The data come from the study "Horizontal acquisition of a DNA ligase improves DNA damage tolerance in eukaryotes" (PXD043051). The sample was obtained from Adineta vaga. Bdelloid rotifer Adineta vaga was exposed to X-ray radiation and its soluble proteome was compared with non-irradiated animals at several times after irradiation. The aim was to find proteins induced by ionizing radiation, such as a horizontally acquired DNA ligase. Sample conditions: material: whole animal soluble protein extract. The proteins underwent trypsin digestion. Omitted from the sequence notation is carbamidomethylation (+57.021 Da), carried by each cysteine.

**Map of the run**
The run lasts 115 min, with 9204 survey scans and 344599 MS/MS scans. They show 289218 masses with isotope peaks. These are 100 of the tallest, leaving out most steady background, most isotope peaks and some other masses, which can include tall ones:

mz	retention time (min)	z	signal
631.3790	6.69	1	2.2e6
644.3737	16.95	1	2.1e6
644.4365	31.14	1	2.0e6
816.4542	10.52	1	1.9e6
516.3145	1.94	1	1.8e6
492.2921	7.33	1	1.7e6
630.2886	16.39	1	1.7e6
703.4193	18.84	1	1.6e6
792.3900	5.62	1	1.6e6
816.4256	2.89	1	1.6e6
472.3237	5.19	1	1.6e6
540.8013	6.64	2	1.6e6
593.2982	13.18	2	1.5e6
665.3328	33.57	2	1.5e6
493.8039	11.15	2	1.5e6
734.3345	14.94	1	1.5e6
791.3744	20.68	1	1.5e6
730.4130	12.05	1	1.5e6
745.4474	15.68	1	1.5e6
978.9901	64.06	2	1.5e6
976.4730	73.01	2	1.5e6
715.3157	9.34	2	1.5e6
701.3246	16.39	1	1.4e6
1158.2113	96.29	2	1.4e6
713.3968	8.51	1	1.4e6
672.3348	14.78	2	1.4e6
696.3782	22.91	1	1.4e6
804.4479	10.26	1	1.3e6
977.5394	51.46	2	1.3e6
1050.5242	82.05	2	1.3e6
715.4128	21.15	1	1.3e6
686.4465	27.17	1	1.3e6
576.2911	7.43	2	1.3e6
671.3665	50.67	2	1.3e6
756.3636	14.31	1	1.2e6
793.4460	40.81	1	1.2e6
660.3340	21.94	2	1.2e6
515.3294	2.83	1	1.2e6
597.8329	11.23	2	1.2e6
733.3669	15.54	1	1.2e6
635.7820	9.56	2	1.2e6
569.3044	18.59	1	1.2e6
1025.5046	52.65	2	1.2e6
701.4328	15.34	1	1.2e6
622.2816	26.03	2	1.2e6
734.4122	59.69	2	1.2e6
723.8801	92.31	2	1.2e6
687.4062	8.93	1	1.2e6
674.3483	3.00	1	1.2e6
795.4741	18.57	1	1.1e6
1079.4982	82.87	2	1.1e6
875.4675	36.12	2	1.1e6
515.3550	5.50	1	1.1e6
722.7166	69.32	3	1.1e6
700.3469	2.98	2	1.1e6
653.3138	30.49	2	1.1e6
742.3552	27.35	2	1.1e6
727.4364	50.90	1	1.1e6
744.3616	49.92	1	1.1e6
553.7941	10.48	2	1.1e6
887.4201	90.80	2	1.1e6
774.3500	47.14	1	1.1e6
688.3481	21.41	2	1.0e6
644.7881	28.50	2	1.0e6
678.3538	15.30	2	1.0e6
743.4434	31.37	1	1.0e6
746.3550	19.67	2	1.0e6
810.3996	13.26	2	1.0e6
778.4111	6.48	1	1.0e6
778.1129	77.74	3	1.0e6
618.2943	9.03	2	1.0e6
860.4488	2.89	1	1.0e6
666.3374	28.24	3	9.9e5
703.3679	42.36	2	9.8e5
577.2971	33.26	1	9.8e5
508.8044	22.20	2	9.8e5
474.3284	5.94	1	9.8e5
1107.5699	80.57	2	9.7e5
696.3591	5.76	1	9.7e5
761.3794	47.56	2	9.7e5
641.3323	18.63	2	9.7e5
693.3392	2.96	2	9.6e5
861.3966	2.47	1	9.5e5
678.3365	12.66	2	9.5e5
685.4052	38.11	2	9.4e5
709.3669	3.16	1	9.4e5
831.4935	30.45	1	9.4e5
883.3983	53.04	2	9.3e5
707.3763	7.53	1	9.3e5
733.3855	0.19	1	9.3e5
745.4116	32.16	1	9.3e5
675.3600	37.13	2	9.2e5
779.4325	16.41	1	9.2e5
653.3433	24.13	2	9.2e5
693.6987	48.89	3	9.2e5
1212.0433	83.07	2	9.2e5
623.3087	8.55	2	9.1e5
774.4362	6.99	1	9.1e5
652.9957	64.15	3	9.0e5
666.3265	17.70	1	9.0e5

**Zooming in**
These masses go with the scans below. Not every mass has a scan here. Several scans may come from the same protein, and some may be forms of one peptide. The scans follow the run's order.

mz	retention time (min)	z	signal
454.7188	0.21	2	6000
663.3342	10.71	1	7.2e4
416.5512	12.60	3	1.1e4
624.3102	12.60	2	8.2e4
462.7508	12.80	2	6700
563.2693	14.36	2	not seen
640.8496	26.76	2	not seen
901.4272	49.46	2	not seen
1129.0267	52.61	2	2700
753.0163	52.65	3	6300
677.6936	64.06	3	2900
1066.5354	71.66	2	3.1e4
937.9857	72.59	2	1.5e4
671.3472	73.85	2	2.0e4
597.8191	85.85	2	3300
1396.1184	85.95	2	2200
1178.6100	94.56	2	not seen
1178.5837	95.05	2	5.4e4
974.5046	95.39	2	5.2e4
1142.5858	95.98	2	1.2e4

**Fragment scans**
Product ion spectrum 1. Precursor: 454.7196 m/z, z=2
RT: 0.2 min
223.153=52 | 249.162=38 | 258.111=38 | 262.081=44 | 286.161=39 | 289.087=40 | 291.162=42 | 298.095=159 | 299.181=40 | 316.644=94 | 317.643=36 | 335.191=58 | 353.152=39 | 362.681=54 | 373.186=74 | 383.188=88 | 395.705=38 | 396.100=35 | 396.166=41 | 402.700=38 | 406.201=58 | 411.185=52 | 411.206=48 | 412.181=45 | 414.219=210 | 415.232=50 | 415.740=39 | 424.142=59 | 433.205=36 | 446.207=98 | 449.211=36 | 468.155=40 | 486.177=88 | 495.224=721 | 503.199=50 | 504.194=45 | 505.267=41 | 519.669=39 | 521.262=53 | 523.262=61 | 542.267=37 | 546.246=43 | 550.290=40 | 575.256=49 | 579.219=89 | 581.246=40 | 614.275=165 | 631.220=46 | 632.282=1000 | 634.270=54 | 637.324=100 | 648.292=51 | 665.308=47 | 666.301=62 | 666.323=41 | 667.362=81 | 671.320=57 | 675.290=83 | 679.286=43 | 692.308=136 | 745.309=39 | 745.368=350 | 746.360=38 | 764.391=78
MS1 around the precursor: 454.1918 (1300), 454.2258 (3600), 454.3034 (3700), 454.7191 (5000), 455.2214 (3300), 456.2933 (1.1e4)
Assigned peaks: y3 = 335.191, y4 = 495.224, y5 = 632.282, y5^2+ = 316.644, y6 = 745.368, y6^2+ = 373.186, b3 = 414.219, b5 = 675.290, y5-H2O = 614.275, a2 = 249.162, precursor-NH3^2+ = 446.207, HC internal = 298.095, HCTS internal = 486.177
Hits:
1) YLHCTSK, 80%
Protein: DNA alkylation response protein (EDS130_LOCUS23707, A0A814U5Z9, Adineta ricciae), if the peptide is right

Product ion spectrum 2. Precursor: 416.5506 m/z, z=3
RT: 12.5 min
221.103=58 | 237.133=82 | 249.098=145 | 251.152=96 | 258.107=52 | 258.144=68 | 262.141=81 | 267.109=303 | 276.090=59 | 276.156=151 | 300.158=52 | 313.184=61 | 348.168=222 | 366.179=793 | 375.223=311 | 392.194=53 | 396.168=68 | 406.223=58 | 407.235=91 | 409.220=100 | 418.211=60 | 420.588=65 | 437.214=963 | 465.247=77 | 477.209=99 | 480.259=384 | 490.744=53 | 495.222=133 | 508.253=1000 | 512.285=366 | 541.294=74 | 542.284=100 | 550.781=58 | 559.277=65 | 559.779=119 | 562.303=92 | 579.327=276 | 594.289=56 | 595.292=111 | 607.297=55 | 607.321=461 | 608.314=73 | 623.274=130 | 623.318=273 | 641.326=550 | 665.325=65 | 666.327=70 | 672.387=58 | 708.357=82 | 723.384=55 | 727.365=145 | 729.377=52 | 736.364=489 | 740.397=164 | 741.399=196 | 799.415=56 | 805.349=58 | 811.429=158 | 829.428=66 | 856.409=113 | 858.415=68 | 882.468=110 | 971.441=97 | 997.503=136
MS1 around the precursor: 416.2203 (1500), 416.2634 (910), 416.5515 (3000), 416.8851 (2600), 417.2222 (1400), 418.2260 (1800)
Assigned peaks: y2 = 276.156, y5 = 641.326, y6 = 740.397, y7 = 811.429, y7^2+ = 406.223, y8 = 882.468, y9 = 997.503, b2 = 251.152, b3 = 366.179, b4 = 437.214, b5 = 508.253, b6 = 607.321, y2-H2O = 258.144, y5-H2O = 623.318, y9-NH3^2+ = 490.744, b3-H2O = 348.168, a4 = 409.220, a5 = 480.259, a6 = 579.327, DAA internal = 258.107, LDA internal = 300.158, VDHL internal = 465.247, DHLE internal = 495.222
Hits:
1) HLDAAVDHLEK, 99%
Protein: DNA alkylation response protein (EDS130_LOCUS23707, A0A814U5Z9, Adineta ricciae)

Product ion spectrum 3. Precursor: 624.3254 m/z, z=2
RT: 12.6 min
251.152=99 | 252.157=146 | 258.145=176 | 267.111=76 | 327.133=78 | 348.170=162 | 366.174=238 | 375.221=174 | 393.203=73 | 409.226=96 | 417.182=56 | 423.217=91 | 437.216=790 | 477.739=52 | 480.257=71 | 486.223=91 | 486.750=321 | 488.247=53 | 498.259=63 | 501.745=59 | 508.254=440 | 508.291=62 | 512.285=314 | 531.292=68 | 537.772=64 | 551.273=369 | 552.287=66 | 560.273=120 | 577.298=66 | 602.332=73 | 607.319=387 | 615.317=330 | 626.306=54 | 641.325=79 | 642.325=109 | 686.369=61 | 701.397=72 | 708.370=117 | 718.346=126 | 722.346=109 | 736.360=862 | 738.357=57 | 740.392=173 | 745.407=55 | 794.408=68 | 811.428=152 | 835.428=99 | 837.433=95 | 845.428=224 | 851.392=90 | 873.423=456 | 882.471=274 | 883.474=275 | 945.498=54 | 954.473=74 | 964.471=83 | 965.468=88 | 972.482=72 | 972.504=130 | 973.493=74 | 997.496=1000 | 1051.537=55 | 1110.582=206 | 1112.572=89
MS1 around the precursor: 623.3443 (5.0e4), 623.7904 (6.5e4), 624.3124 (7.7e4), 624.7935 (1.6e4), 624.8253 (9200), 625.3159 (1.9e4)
The same neutral mass as scan 2, at another charge and at about the same time. Shared peaks include that scan's b4, b5, b6, y5, y6, y7, y8 and y9.
Assigned peaks: y5 = 641.325, y6 = 740.392, y7 = 811.428, y8 = 882.471, y9 = 997.496, y10 = 1110.582, b2 = 251.152, b3 = 366.174, b4 = 437.216, b5 = 508.254, b6 = 607.319, b7 = 722.346, b9 = 972.482, b9^2+ = 486.750, b10^2+ = 551.273, y2-H2O = 258.145, y4-H2O = 508.291, y7-NH3 = 794.408, b3-H2O = 348.170, b9-H2O = 954.473, b9-H2O^2+ = 477.739, a5 = 480.257, precursor-H2O^2+ = 615.317, y8 iso1 = 883.474, b9 iso1 = 973.493
Hits:
1) HLDAAVDHLEK, 99%
Protein: DNA alkylation response protein (EDS130_LOCUS23707, A0A814U5Z9, Adineta ricciae)

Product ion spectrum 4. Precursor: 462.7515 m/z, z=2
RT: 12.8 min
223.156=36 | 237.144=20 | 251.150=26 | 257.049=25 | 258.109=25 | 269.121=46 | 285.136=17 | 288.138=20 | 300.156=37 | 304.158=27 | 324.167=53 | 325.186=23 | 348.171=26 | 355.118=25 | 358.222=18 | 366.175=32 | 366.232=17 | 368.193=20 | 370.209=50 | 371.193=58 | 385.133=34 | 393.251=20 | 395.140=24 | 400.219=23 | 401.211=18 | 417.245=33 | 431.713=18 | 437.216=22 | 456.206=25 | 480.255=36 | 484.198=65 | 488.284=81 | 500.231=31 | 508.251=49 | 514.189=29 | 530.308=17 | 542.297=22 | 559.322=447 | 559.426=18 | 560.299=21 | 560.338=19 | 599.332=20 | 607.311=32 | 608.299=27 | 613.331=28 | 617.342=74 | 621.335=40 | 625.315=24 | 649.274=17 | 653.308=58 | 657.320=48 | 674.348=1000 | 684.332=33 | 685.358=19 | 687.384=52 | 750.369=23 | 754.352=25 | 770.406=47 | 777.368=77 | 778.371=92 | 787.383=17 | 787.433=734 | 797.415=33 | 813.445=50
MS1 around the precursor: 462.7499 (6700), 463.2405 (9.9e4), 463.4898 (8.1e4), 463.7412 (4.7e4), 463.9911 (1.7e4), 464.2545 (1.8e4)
Assigned peaks: y2 = 304.158, y3 = 417.245, y4 = 488.284, y5 = 559.322, y6 = 674.348, y7 = 787.433, b2 = 251.150, b3 = 366.175, b4 = 437.216, b5 = 508.251, b6 = 621.335, b7 = 750.369, y3-NH3 = 400.219, y5-NH3 = 542.297, y6-NH3 = 657.320, y7-NH3 = 770.406, b3-H2O = 348.171, a2 = 223.156, a5 = 480.255, DAA internal = 258.109, LDA internal = 300.156, LDAA internal = 371.193
Hits:
1) HLDAALER, 99%
Protein: a variant or close relative of DNA alkylation response protein (EDS130_LOCUS23707, A0A814U5Z9, Adineta ricciae)
Probable second peptide in the scan: FCSHVFK, charge 2, m/z 462.72; its peaks: y3 = 393.251, b3 = 395.140, y4 = 530.308, y5 = 617.342, y6 = 777.368

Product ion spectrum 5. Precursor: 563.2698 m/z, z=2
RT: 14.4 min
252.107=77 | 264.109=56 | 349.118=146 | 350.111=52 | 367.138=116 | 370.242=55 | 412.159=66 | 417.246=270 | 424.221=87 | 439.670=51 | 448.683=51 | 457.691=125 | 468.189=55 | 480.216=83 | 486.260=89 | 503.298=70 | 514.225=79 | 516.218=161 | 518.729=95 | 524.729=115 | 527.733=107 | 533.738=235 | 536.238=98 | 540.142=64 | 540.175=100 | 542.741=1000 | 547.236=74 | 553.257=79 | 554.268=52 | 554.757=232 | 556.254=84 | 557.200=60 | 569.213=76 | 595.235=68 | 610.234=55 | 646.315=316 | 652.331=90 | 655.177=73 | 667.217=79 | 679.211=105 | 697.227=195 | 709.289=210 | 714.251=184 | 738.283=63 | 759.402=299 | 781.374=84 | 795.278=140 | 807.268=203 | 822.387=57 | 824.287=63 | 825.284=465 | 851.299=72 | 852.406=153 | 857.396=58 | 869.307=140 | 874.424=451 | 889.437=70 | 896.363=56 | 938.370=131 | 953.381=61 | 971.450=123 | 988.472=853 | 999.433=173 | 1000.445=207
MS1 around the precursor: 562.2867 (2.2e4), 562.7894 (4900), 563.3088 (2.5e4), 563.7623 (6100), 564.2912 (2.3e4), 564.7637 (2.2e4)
Assigned peaks: y3 = 417.246, y5 = 646.315, y6 = 759.402, y7 = 874.424, y8 = 988.472, b2 = 252.107, b3 = 367.138, b4 = 480.216, b6 = 709.289, b7 = 822.387, y7-NH3 = 857.396, y8-NH3 = 971.450, b3-NH3 = 350.111, precursor-H2O^2+ = 554.268, precursor-NH3^2+ = 554.757
Hits:
1) HNDINDLER, 99%
Protein: Serine palmitoyltransferase 1 (OKA104_LOCUS12435, A0A814TK21, Adineta steineri)

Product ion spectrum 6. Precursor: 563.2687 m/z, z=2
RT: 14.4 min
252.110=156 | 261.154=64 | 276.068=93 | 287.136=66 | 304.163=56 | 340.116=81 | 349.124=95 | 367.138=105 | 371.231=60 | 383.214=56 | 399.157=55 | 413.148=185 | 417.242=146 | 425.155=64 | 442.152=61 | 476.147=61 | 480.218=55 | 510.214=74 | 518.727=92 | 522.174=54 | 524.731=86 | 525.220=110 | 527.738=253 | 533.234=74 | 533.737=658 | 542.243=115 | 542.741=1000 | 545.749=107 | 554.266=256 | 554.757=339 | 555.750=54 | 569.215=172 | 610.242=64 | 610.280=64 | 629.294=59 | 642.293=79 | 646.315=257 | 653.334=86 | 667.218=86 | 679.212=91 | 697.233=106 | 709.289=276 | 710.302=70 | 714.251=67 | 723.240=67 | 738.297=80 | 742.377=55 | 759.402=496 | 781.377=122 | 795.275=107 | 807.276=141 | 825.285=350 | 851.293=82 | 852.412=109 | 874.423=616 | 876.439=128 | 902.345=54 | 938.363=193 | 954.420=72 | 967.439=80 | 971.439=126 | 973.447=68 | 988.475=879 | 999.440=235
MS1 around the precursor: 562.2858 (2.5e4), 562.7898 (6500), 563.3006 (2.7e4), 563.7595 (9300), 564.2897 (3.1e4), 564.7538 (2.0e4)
Same precursor as scan 5 and at about the same time. Shared peaks include scan 5's b3, b4, b6, y3, y5, y6, y7 and y8.
Assigned peaks: y2 = 304.163, y3 = 417.242, y5 = 646.315, y6 = 759.402, y7 = 874.423, y8 = 988.475, b2 = 252.110, b3 = 367.138, b4 = 480.218, b6 = 709.289, y2-NH3 = 287.136, y5-NH3 = 629.294, y6-NH3 = 742.377, y8-NH3 = 971.439, b3-H2O = 349.124, precursor-H2O^2+ = 554.266, precursor-NH3^2+ = 554.757
Hits:
1) HNDINDLER, 99%
Protein: Serine palmitoyltransferase 1 (OKA104_LOCUS12435, A0A814TK21, Adineta steineri)

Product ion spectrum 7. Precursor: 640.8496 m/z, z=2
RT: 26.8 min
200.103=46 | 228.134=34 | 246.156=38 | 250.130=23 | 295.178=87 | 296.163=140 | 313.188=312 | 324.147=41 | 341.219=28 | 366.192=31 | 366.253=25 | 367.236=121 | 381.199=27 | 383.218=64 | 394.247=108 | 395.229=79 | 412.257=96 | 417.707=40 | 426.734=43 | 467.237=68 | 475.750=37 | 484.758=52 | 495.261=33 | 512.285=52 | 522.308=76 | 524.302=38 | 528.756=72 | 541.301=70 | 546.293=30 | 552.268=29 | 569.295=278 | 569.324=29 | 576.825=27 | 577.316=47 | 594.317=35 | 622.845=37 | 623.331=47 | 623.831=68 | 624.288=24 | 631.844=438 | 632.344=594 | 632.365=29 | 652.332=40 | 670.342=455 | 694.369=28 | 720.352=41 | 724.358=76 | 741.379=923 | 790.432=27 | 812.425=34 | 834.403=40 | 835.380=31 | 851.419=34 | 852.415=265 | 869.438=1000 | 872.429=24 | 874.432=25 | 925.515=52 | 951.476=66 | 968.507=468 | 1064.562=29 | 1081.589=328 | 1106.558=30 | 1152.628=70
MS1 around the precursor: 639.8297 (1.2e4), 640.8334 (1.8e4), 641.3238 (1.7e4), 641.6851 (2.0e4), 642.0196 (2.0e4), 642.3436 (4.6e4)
Assigned peaks: y2 = 246.156, y3 = 383.218, y4 = 569.295, y5 = 670.342, y6 = 741.379, y7 = 869.438, y8 = 968.507, y8^2+ = 484.758, y9 = 1081.589, y9^2+ = 541.301, y10 = 1152.628, y10^2+ = 576.825, b2 = 200.103, b3 = 313.188, b4 = 412.257, y3-NH3 = 366.192, y4-NH3 = 552.268, y5-H2O = 652.332, y6-NH3 = 724.358, y7-H2O = 851.419, y7-NH3 = 852.415, y8-NH3 = 951.476, y8-H2O^2+ = 475.750, y9-NH3 = 1064.562, b3-H2O = 295.178, b3-NH3 = 296.163, b4-H2O = 394.247, b4-NH3 = 395.229, b5-H2O = 522.308, b6-NH3 = 594.317, precursor-H2O^2+ = 631.844, VQ internal = 228.134, WH internal = 324.147, LVQ internal = 341.219, precursor-H2O^2+ iso1 = 632.344
Hits:
1) QALVQATWHAR, 99%
Protein: a variant or close relative of DNA alkylation response protein (EDS130_LOCUS23707, A0A814U5Z9, Adineta ricciae)

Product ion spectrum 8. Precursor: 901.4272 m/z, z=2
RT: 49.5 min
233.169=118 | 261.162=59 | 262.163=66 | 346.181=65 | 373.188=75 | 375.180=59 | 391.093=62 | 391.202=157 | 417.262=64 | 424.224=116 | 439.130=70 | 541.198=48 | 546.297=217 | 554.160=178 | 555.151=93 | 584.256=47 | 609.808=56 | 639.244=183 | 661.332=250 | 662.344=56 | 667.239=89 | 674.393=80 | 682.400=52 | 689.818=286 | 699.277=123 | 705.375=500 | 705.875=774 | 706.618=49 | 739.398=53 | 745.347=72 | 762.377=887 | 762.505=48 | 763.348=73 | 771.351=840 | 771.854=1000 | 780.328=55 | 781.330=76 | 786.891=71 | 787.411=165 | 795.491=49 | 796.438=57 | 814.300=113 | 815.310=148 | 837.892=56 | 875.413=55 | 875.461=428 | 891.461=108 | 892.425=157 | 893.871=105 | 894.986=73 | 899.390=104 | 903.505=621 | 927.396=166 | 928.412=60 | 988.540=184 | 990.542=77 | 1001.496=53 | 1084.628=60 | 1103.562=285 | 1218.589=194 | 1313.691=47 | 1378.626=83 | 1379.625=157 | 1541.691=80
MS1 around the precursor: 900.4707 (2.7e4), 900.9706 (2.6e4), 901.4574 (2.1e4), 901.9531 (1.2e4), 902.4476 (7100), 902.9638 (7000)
Assigned peaks: y3 = 417.262, y4 = 546.297, y5 = 661.332, y6 = 762.377, y7 = 875.461, y8 = 988.540, y9 = 1103.562, y10 = 1218.589, y10^2+ = 609.808, y11 = 1378.626, y11^2+ = 689.818, y12 = 1541.691, y12^2+ = 771.351, b2 = 261.162, b3 = 424.224, b4 = 584.256, b5 = 699.277, b6 = 814.300, b7 = 927.396, y6-NH3 = 745.347, a2 = 233.169, precursor-H2O^2+ = 892.425, CDD internal = 391.093, YCD internal = 439.130, YCDD internal = 554.160, y12^2+ iso1 = 771.854
Hits:
1) FIYCDDLITDENKR, 99%
Protein: N-acetyltransferase domain-containing protein (EDS130_LOCUS25535, A0A814WE71, Adineta ricciae)

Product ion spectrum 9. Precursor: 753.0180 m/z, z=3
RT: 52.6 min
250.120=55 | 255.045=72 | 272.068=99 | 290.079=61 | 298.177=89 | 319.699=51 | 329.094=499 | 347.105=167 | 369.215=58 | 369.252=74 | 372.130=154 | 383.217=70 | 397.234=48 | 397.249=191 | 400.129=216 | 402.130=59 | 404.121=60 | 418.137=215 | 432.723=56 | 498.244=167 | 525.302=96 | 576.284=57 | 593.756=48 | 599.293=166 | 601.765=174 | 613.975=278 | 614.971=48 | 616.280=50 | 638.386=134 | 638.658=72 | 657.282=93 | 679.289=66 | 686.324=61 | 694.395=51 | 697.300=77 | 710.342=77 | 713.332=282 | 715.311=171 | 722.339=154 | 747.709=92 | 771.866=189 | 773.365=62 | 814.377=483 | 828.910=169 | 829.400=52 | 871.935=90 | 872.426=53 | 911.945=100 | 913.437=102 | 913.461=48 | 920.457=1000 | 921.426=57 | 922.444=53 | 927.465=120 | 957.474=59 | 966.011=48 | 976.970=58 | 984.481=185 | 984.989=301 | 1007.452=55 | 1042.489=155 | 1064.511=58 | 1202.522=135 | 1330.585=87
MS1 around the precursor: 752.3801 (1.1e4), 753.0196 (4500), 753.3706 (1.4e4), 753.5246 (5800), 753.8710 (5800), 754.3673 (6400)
Assigned peaks: y3 = 383.217, y4 = 498.244, y5 = 599.293, y6 = 713.332, y9 = 1042.489, y10 = 1202.522, y10^2+ = 601.765, y12^2+ = 722.339, y13^2+ = 771.866, y15^2+ = 871.935, y16^2+ = 920.457, y18^2+ = 984.481, y19^2+ = 1064.511, b2 = 290.079, b3 = 347.105, b4 = 418.137, b7 = 715.311, b8 = 814.377, b9 = 927.465, b12 = 1330.585, y11-NH3^2+ = 657.282, y16-NH3^2+ = 911.945, b2-H2O = 272.068, b3-H2O = 329.094, b4-H2O = 400.129, b7-H2O = 697.300, PSL internal = 298.177, APSL internal = 369.215, QCD internal = 404.121, PSLVLQ internal = 638.386, y18^2+ iso1 = 984.989
Hits:
1) ECGAPSLVLQCDLTNTDAHR, 99%
Protein: N-acetyltransferase domain-containing protein (EDS130_LOCUS25535, A0A814WE71, Adineta ricciae)

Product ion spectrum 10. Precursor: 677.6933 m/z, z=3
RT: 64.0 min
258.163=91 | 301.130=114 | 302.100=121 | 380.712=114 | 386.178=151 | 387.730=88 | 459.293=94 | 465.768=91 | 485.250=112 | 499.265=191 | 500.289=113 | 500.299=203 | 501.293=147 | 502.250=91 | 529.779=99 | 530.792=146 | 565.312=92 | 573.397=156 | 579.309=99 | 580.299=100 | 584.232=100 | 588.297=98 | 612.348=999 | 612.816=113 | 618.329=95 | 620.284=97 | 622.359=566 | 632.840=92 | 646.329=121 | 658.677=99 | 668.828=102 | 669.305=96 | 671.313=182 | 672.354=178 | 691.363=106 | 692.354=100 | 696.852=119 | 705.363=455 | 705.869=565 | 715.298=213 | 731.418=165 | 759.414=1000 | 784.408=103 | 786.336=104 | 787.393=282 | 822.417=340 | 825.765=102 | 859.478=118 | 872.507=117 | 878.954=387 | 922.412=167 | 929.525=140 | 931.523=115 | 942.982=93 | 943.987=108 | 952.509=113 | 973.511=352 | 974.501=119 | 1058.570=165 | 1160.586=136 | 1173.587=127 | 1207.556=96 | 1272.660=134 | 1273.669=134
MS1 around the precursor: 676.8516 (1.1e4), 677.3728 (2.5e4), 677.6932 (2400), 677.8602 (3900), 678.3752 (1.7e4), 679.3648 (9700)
Assigned peaks: y4 = 459.293, y5 = 622.359, y7 = 872.507, y8 = 929.525, y9 = 1058.570, y9^2+ = 529.779, y10 = 1173.587, b3 = 386.178, b4 = 499.265, b5 = 612.348, b6 = 759.414, b8 = 973.511, b10^2+ = 580.299, b11 = 1272.660, b12^2+ = 705.363, b14^2+ = 822.417, b15^2+ = 878.954, b16^2+ = 942.982, b12-NH3^2+ = 696.852, a6 = 731.418, HY internal = 301.130, DEG internal = 302.100, IHYA internal = 485.250, b12^2+ iso1 = 705.869, b11 iso1 = 1273.669
Hits:
1) RNDILFVDEGIHYAIQK, 99%
Protein: Serine palmitoyltransferase 1 (OKA104_LOCUS12435, A0A814TK21, Adineta steineri)

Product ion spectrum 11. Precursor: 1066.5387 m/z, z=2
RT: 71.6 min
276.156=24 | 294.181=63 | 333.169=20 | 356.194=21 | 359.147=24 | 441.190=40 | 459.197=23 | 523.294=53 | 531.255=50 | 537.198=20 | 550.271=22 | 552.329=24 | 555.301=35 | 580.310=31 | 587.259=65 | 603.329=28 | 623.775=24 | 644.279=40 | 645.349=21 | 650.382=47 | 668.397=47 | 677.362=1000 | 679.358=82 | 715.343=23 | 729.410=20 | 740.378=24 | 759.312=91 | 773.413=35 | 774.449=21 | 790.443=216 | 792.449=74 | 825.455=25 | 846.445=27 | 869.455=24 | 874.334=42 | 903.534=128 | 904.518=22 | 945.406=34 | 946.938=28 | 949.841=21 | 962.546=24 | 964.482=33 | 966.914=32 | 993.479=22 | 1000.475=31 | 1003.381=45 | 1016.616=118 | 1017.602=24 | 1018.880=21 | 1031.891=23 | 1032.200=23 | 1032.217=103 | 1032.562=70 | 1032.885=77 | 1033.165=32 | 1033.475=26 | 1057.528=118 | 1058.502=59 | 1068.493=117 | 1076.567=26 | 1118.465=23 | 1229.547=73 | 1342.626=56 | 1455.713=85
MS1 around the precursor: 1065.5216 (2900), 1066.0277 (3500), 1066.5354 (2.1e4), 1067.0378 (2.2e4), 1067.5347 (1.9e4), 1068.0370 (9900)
Assigned peaks: -
Hits: no confident match

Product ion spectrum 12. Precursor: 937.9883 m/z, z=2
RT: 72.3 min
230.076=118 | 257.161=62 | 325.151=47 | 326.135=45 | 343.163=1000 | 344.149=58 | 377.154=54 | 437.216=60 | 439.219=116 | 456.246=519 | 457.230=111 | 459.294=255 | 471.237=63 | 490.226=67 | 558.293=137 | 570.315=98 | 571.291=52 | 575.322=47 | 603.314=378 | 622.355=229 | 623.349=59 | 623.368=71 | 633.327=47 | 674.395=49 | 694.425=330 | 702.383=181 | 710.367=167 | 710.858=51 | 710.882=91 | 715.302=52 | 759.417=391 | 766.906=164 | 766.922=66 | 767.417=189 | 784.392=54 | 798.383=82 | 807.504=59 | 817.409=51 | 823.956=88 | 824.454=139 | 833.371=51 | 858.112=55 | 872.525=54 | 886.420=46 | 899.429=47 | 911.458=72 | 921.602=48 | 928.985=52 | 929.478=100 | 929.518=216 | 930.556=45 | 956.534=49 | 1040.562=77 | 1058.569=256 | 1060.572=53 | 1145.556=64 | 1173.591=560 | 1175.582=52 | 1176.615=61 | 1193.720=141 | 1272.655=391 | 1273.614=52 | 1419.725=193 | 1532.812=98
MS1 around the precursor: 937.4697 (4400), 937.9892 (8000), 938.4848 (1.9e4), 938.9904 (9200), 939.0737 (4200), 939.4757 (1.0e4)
Relative to scan 10, the neutral mass is about 156.10 Da lighter. Shared peaks include scan 10's y4, y5, y8, y9 and y10. Shifted by that mass: that scan's b3 to 230.076 (b2 here), b4 to 343.163 (b3 here), b5 to 456.246 (b4 here), b6 to 603.314 (b5 here), b8 to 817.409 (b7 here).
Assigned peaks: y4 = 459.294, y5 = 622.355, y6 = 759.417, y8 = 929.518, y9 = 1058.569, y10 = 1173.591, y11 = 1272.655, y12 = 1419.725, y12^2+ = 710.367, y13 = 1532.812, y13^2+ = 766.906, b2 = 230.076, b3 = 343.163, b4 = 456.246, b5 = 603.314, b6 = 702.383, b7 = 817.409, y2-H2O = 257.161, y9-H2O = 1040.562, b3-H2O = 325.151, b3-NH3 = 326.135, b4-NH3 = 439.219, a5 = 575.322, precursor-H2O^2+ = 928.985, precursor-NH3^2+ = 929.478, EGIH internal = 437.216, GIHY internal = 471.237
Hits:
1) NDILFVDEGIHYAIQK, 99%
Protein: Serine palmitoyltransferase 1 (OKA104_LOCUS12435, A0A814TK21, Adineta steineri)
Probable second peptide in the scan: EVDIIITTALIPGKPAPK, charge 2, m/z 938.57; its peaks: b4 = 457.230, b5 = 570.315, y7 = 694.425, y8 = 807.504, b9 = 956.534, y12 = 1193.720

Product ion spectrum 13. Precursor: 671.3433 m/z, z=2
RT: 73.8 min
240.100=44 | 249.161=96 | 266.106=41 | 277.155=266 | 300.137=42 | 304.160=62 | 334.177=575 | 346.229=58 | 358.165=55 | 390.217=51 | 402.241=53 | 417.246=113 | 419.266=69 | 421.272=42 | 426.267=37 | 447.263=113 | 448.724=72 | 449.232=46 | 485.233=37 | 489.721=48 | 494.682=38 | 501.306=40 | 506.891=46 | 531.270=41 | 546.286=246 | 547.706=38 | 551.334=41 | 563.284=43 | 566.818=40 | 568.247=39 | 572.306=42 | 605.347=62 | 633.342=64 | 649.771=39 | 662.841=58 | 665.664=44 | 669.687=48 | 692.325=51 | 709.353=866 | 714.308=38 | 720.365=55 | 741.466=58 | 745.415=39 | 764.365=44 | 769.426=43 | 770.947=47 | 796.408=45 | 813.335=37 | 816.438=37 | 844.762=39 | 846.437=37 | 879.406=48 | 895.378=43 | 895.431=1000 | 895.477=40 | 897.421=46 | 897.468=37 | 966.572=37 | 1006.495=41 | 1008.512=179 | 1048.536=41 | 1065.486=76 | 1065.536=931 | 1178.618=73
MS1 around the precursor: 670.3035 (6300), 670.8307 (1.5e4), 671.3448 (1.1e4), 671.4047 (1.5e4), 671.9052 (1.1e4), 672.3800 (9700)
Assigned peaks: y2 = 304.160, y3 = 417.246, y4 = 546.286, y5 = 709.353, y6 = 895.431, y7 = 1008.512, y8 = 1065.536, y9 = 1178.618, b2 = 277.155, b3 = 334.177, b4 = 447.263, b5 = 633.342, b6 = 796.408, y5-NH3 = 692.325, a2 = 249.161, a4 = 419.266, a5 = 605.347, precursor-NH3^2+ = 662.841
Hits:
1) YLGLWYEIER, 99%
Protein: Apolipoprotein D (IZO911_LOCUS35596, A0A818L4C6, Adineta steineri)

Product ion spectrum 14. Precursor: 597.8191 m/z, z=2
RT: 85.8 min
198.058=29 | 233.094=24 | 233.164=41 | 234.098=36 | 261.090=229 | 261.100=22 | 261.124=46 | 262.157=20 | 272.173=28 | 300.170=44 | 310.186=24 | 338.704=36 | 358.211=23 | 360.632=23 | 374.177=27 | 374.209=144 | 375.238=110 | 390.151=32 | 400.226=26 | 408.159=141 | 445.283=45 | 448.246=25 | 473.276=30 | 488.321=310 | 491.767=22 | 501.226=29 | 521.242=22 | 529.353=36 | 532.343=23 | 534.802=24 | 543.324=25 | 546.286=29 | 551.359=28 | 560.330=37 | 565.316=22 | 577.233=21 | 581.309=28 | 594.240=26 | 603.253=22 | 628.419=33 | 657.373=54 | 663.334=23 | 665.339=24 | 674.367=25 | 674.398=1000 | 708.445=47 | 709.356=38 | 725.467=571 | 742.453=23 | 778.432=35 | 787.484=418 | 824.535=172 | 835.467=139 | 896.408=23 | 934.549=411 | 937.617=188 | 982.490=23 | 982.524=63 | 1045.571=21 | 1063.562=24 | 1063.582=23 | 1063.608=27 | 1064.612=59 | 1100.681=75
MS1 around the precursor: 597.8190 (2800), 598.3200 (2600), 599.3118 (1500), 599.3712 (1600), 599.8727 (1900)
Assigned peaks: y3 = 375.238, y4 = 488.321, y5 = 674.398, y6 = 787.484, y7 = 934.549, b2 = 261.090, b3 = 408.159, b4 = 521.242, y3-NH3 = 358.211, y5-NH3 = 657.373, b3-H2O = 390.151, a2 = 233.094, IW internal = 300.170
Hits:
1) MEFIWLLSR, 90%
2) MEFIWILSR, 10%
Protein: Apolipoprotein D (IZO911_LOCUS35596, A0A818L4C6, Adineta steineri)

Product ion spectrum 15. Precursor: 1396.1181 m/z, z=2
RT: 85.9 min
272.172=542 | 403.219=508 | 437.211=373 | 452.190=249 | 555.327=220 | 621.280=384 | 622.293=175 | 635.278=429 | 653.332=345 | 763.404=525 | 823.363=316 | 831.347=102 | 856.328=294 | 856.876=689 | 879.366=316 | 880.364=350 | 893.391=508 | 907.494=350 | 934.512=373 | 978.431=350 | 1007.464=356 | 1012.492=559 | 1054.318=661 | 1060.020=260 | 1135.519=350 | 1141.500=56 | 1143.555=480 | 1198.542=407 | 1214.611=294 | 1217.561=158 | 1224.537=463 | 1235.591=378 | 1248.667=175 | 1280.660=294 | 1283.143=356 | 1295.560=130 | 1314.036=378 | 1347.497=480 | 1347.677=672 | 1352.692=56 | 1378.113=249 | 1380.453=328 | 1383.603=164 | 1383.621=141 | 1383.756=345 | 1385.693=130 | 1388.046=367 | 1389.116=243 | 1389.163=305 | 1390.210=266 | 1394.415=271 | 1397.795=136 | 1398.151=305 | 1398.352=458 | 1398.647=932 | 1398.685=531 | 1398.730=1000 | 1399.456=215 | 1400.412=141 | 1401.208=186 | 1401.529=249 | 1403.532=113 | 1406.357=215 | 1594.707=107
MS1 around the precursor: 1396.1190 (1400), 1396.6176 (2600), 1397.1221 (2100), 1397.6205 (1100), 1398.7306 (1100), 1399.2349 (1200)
Assigned peaks: y2 = 272.172, y3 = 403.219, y5 = 621.280, y7 = 879.366, y8 = 978.431, y9 = 1141.500, y10 = 1198.542, y13 = 1383.603, b8 = 893.391, b10 = 1135.519, b11 = 1295.560, y7 iso1 = 880.364
Hits:
1) TPETTYEALECLGGAGYVEESMMPR, 90%
Protein: DNA alkylation response protein (EDS130_LOCUS23707, A0A814U5Z9, Adineta ricciae)

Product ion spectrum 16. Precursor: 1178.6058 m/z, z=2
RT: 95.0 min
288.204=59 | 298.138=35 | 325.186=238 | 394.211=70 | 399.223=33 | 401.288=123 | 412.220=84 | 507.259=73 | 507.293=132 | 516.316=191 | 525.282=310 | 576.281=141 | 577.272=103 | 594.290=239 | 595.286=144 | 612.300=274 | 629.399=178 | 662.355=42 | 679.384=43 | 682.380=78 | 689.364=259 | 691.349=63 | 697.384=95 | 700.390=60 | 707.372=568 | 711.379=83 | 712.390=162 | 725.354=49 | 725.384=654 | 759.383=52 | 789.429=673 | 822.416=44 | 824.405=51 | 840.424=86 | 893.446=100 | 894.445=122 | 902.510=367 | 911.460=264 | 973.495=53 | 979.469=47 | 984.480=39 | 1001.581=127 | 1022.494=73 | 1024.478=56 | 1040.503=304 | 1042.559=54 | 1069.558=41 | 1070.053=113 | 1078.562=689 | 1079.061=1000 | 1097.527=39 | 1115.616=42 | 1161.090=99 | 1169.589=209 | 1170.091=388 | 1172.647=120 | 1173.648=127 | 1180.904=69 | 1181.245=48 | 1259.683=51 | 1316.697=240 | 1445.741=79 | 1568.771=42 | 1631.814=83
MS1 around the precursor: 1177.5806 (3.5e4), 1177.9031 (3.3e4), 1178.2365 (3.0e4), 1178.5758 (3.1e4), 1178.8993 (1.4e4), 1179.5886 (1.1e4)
Assigned peaks: y2 = 288.204, y3 = 401.288, y4 = 516.316, y5 = 629.399, y6 = 789.429, y7 = 902.510, y8 = 1001.581, y9 = 1115.616, y10 = 1172.647, y11 = 1259.683, y12 = 1316.697, y13 = 1445.741, y14 = 1631.814, y17^2+ = 973.495, y19^2+ = 1078.562, b3 = 298.138, b6 = 612.300, b7 = 725.384, b8 = 911.460, b9 = 1040.503, b10 = 1097.527, y19-H2O^2+ = 1069.558, y19-NH3^2+ = 1070.053, b5-H2O = 507.259, b6-H2O = 594.290, b7-H2O = 707.372, b8-H2O = 893.446, b8-NH3 = 894.445, b9-H2O = 1022.494, a7 = 697.384, precursor-H2O^2+ = 1169.589, precursor-NH3^2+ = 1170.091, PLN internal = 325.186, PLNS internal = 412.220, PLNSIW internal = 711.379, y19^2+ iso1 = 1079.061, y10 iso1 = 1173.648
Hits:
1) EAPLNSIWEGSGNVICLDILR, 99%
Protein: DNA alkylation response protein (EDS130_LOCUS23707, A0A814U5Z9, Adineta ricciae)

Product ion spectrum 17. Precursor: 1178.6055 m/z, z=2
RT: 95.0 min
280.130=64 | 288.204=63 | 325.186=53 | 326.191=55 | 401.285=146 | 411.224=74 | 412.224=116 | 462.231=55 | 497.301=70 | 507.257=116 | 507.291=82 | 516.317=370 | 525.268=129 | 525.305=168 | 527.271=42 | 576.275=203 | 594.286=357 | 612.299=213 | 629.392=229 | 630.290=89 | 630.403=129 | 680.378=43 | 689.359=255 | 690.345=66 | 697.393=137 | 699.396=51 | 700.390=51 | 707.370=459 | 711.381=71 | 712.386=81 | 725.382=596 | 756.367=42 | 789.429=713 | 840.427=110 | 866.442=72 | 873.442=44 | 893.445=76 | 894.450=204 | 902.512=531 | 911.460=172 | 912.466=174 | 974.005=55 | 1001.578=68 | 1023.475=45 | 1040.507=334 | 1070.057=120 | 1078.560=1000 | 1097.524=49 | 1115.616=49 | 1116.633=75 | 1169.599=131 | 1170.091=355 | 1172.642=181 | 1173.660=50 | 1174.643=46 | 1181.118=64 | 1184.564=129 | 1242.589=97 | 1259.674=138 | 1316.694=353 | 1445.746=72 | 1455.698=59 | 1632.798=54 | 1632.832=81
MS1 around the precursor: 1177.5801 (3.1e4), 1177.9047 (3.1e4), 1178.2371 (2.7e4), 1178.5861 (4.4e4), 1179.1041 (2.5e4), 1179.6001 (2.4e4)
The same precursor as scan 16 and at about the same time. Recurring here: that scan's y7, y8, y9, y10, y11, y12, y13 and y19^2+.
Assigned peaks: y2 = 288.204, y3 = 401.285, y4 = 516.317, y5 = 629.392, y6 = 789.429, y7 = 902.512, y8 = 1001.578, y9 = 1115.616, y10 = 1172.642, y11 = 1259.674, y12 = 1316.694, y13 = 1445.746, y19^2+ = 1078.560, b4 = 411.224, b5 = 525.268, b6 = 612.299, b7 = 725.382, b8 = 911.460, b9 = 1040.507, b10 = 1097.524, b11 = 1184.564, y19-NH3^2+ = 1070.057, b3-H2O = 280.130, b5-H2O = 507.257, b6-H2O = 594.286, b7-H2O = 707.370, b8-H2O = 893.445, b9-NH3 = 1023.475, precursor-H2O^2+ = 1169.599, precursor-NH3^2+ = 1170.091, PLN internal = 325.186, PLNSI internal = 525.305, PLNSIW internal = 711.381, b8 iso1 = 912.466
Hits:
1) EAPLNSIWEGSGNVICLDILR, 99%
Protein: DNA alkylation response protein (EDS130_LOCUS23707, A0A814U5Z9, Adineta ricciae)

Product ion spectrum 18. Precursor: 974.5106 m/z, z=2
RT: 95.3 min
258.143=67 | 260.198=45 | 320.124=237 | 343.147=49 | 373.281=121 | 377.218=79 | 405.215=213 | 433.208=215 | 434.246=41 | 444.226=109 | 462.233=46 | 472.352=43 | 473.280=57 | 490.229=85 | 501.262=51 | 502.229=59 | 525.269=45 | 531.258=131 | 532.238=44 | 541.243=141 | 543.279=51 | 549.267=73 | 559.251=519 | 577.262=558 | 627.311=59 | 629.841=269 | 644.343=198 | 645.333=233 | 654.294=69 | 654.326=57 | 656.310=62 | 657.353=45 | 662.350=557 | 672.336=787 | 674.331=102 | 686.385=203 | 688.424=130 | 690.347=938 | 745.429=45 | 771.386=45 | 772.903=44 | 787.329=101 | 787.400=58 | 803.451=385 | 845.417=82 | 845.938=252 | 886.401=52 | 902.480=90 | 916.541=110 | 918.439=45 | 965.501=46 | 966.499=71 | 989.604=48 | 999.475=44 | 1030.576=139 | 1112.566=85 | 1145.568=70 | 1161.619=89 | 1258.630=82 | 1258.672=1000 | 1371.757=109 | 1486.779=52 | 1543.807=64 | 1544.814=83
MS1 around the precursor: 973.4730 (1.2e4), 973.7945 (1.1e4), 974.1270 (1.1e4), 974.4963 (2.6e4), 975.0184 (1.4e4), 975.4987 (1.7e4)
Assigned peaks: -
Hits: unidentified

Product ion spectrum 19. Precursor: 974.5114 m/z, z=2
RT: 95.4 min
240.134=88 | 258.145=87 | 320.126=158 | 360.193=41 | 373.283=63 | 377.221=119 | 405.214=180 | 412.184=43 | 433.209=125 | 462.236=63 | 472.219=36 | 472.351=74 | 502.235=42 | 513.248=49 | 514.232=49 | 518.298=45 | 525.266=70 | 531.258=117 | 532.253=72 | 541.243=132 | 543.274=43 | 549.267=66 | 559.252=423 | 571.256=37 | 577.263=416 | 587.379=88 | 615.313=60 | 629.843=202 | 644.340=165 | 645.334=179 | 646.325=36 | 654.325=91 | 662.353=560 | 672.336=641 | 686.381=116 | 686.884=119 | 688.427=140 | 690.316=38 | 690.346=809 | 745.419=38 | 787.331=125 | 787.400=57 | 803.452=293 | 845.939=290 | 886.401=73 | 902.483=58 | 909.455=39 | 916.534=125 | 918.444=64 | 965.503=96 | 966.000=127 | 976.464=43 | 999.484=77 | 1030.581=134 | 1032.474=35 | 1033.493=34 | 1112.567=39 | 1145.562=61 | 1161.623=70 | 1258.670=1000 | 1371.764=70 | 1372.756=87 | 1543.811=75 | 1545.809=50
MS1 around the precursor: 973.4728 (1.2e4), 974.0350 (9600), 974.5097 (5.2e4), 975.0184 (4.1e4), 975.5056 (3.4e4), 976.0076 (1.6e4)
Assigned peaks: -
Hits: not identified

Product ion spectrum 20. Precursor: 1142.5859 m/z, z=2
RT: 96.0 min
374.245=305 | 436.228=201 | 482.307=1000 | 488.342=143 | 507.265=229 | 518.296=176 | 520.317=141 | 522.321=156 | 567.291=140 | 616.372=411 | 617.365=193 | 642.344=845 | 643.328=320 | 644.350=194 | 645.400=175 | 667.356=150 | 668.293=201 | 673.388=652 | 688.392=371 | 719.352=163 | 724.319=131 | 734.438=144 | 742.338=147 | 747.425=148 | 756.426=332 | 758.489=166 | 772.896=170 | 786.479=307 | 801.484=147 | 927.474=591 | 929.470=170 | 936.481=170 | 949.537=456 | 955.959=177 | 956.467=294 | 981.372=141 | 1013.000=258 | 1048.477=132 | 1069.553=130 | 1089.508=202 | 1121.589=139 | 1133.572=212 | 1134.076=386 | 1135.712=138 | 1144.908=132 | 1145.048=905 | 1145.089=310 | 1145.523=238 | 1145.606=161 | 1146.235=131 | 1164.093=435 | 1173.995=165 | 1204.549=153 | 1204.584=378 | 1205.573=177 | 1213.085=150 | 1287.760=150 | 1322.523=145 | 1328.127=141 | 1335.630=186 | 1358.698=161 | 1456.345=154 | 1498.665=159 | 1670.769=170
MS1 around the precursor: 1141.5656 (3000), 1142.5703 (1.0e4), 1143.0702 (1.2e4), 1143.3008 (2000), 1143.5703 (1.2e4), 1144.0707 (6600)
Assigned peaks: y4 = 482.307, y5 = 642.344, y8 = 927.474, y10 = 1204.584, y11 = 1335.630, y12 = 1498.665, y16^2+ = 955.959, b3 = 374.245, b5 = 616.372, b6 = 673.388, b7 = 786.479, b8 = 949.537, a6 = 645.400, precursor-H2O^2+ = 1133.572, precursor-NH3^2+ = 1134.076, y16^2+ iso1 = 956.467
Hits:
1) FLIIEGLYMNYGDLCPLPR, 50%
2) FLIIEGLYMNYGDICPLPR, 50%
Protein: Serine palmitoyltransferase 1 (OKA104_LOCUS12435, A0A814TK21, Adineta steineri)

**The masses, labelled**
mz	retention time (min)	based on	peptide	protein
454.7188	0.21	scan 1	YLHCTSK (uncertain)	DNA alkylation response protein (A0A814U5Z9), if the peptide is right
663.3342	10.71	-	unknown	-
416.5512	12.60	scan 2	HLDAAVDHLEK	DNA alkylation response protein (A0A814U5Z9)
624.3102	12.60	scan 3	HLDAAVDHLEK	DNA alkylation response protein (A0A814U5Z9)
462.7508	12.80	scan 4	HLDAALER	a variant or close relative of DNA alkylation response protein (A0A814U5Z9)
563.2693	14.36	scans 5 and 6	HNDINDLER	Serine palmitoyltransferase 1 (A0A814TK21)
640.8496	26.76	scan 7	QALVQATWHAR	a variant or close relative of DNA alkylation response protein (A0A814U5Z9)
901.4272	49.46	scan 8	FIYCDDLITDENKR	N-acetyltransferase domain-containing protein (A0A814WE71)
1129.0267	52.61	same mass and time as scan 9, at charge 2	ECGAPSLVLQCDLTNTDAHR	N-acetyltransferase domain-containing protein (A0A814WE71)
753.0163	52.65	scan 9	ECGAPSLVLQCDLTNTDAHR	N-acetyltransferase domain-containing protein (A0A814WE71)
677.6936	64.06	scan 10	RNDILFVDEGIHYAIQK	Serine palmitoyltransferase 1 (A0A814TK21)
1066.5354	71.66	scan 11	unknown	-
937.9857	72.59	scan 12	NDILFVDEGIHYAIQK	Serine palmitoyltransferase 1 (A0A814TK21)
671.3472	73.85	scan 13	YLGLWYEIER	Apolipoprotein D (A0A818L4C6)
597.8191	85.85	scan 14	MEFIWLLSR	Apolipoprotein D (A0A818L4C6)
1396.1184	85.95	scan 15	TPETTYEALECLGGAGYVEESMMPR	DNA alkylation response protein (A0A814U5Z9)
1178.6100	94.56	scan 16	EAPLNSIWEGSGNVICLDILR	DNA alkylation response protein (A0A814U5Z9)
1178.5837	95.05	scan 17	EAPLNSIWEGSGNVICLDILR	DNA alkylation response protein (A0A814U5Z9)
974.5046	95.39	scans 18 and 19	unknown	-
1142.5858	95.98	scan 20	FLIIEGLYMNYGDLCPLPR (I or L uncertain)	Serine palmitoyltransferase 1 (A0A814TK21)

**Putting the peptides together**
- Scans 2, 3, 4, 7, 15, 16 and 17: 5 peptides of DNA alkylation response protein (EDS130_LOCUS23707, A0A814U5Z9, Adineta ricciae) or of its close relatives. Scan 1 may belong here too.
- Scans 5, 6, 10, 12 and 20: 4 peptides of Serine palmitoyltransferase 1 (OKA104_LOCUS12435, A0A814TK21, Adineta steineri). These scans cover residues 187-203, 217-225 and 247-265 of its 475 residues.
- Scans 8 and 9: 2 peptides of N-acetyltransferase domain-containing protein (EDS130_LOCUS25535, A0A814WE71, Adineta ricciae). These scans cover residues 114-133 and 241-254 of its 310 residues.
- Scans 13 and 14: 2 peptides of Apolipoprotein D (IZO911_LOCUS35596, A0A818L4C6, Adineta steineri). These scans cover residues 36-45 and 139-147 of its 181 residues.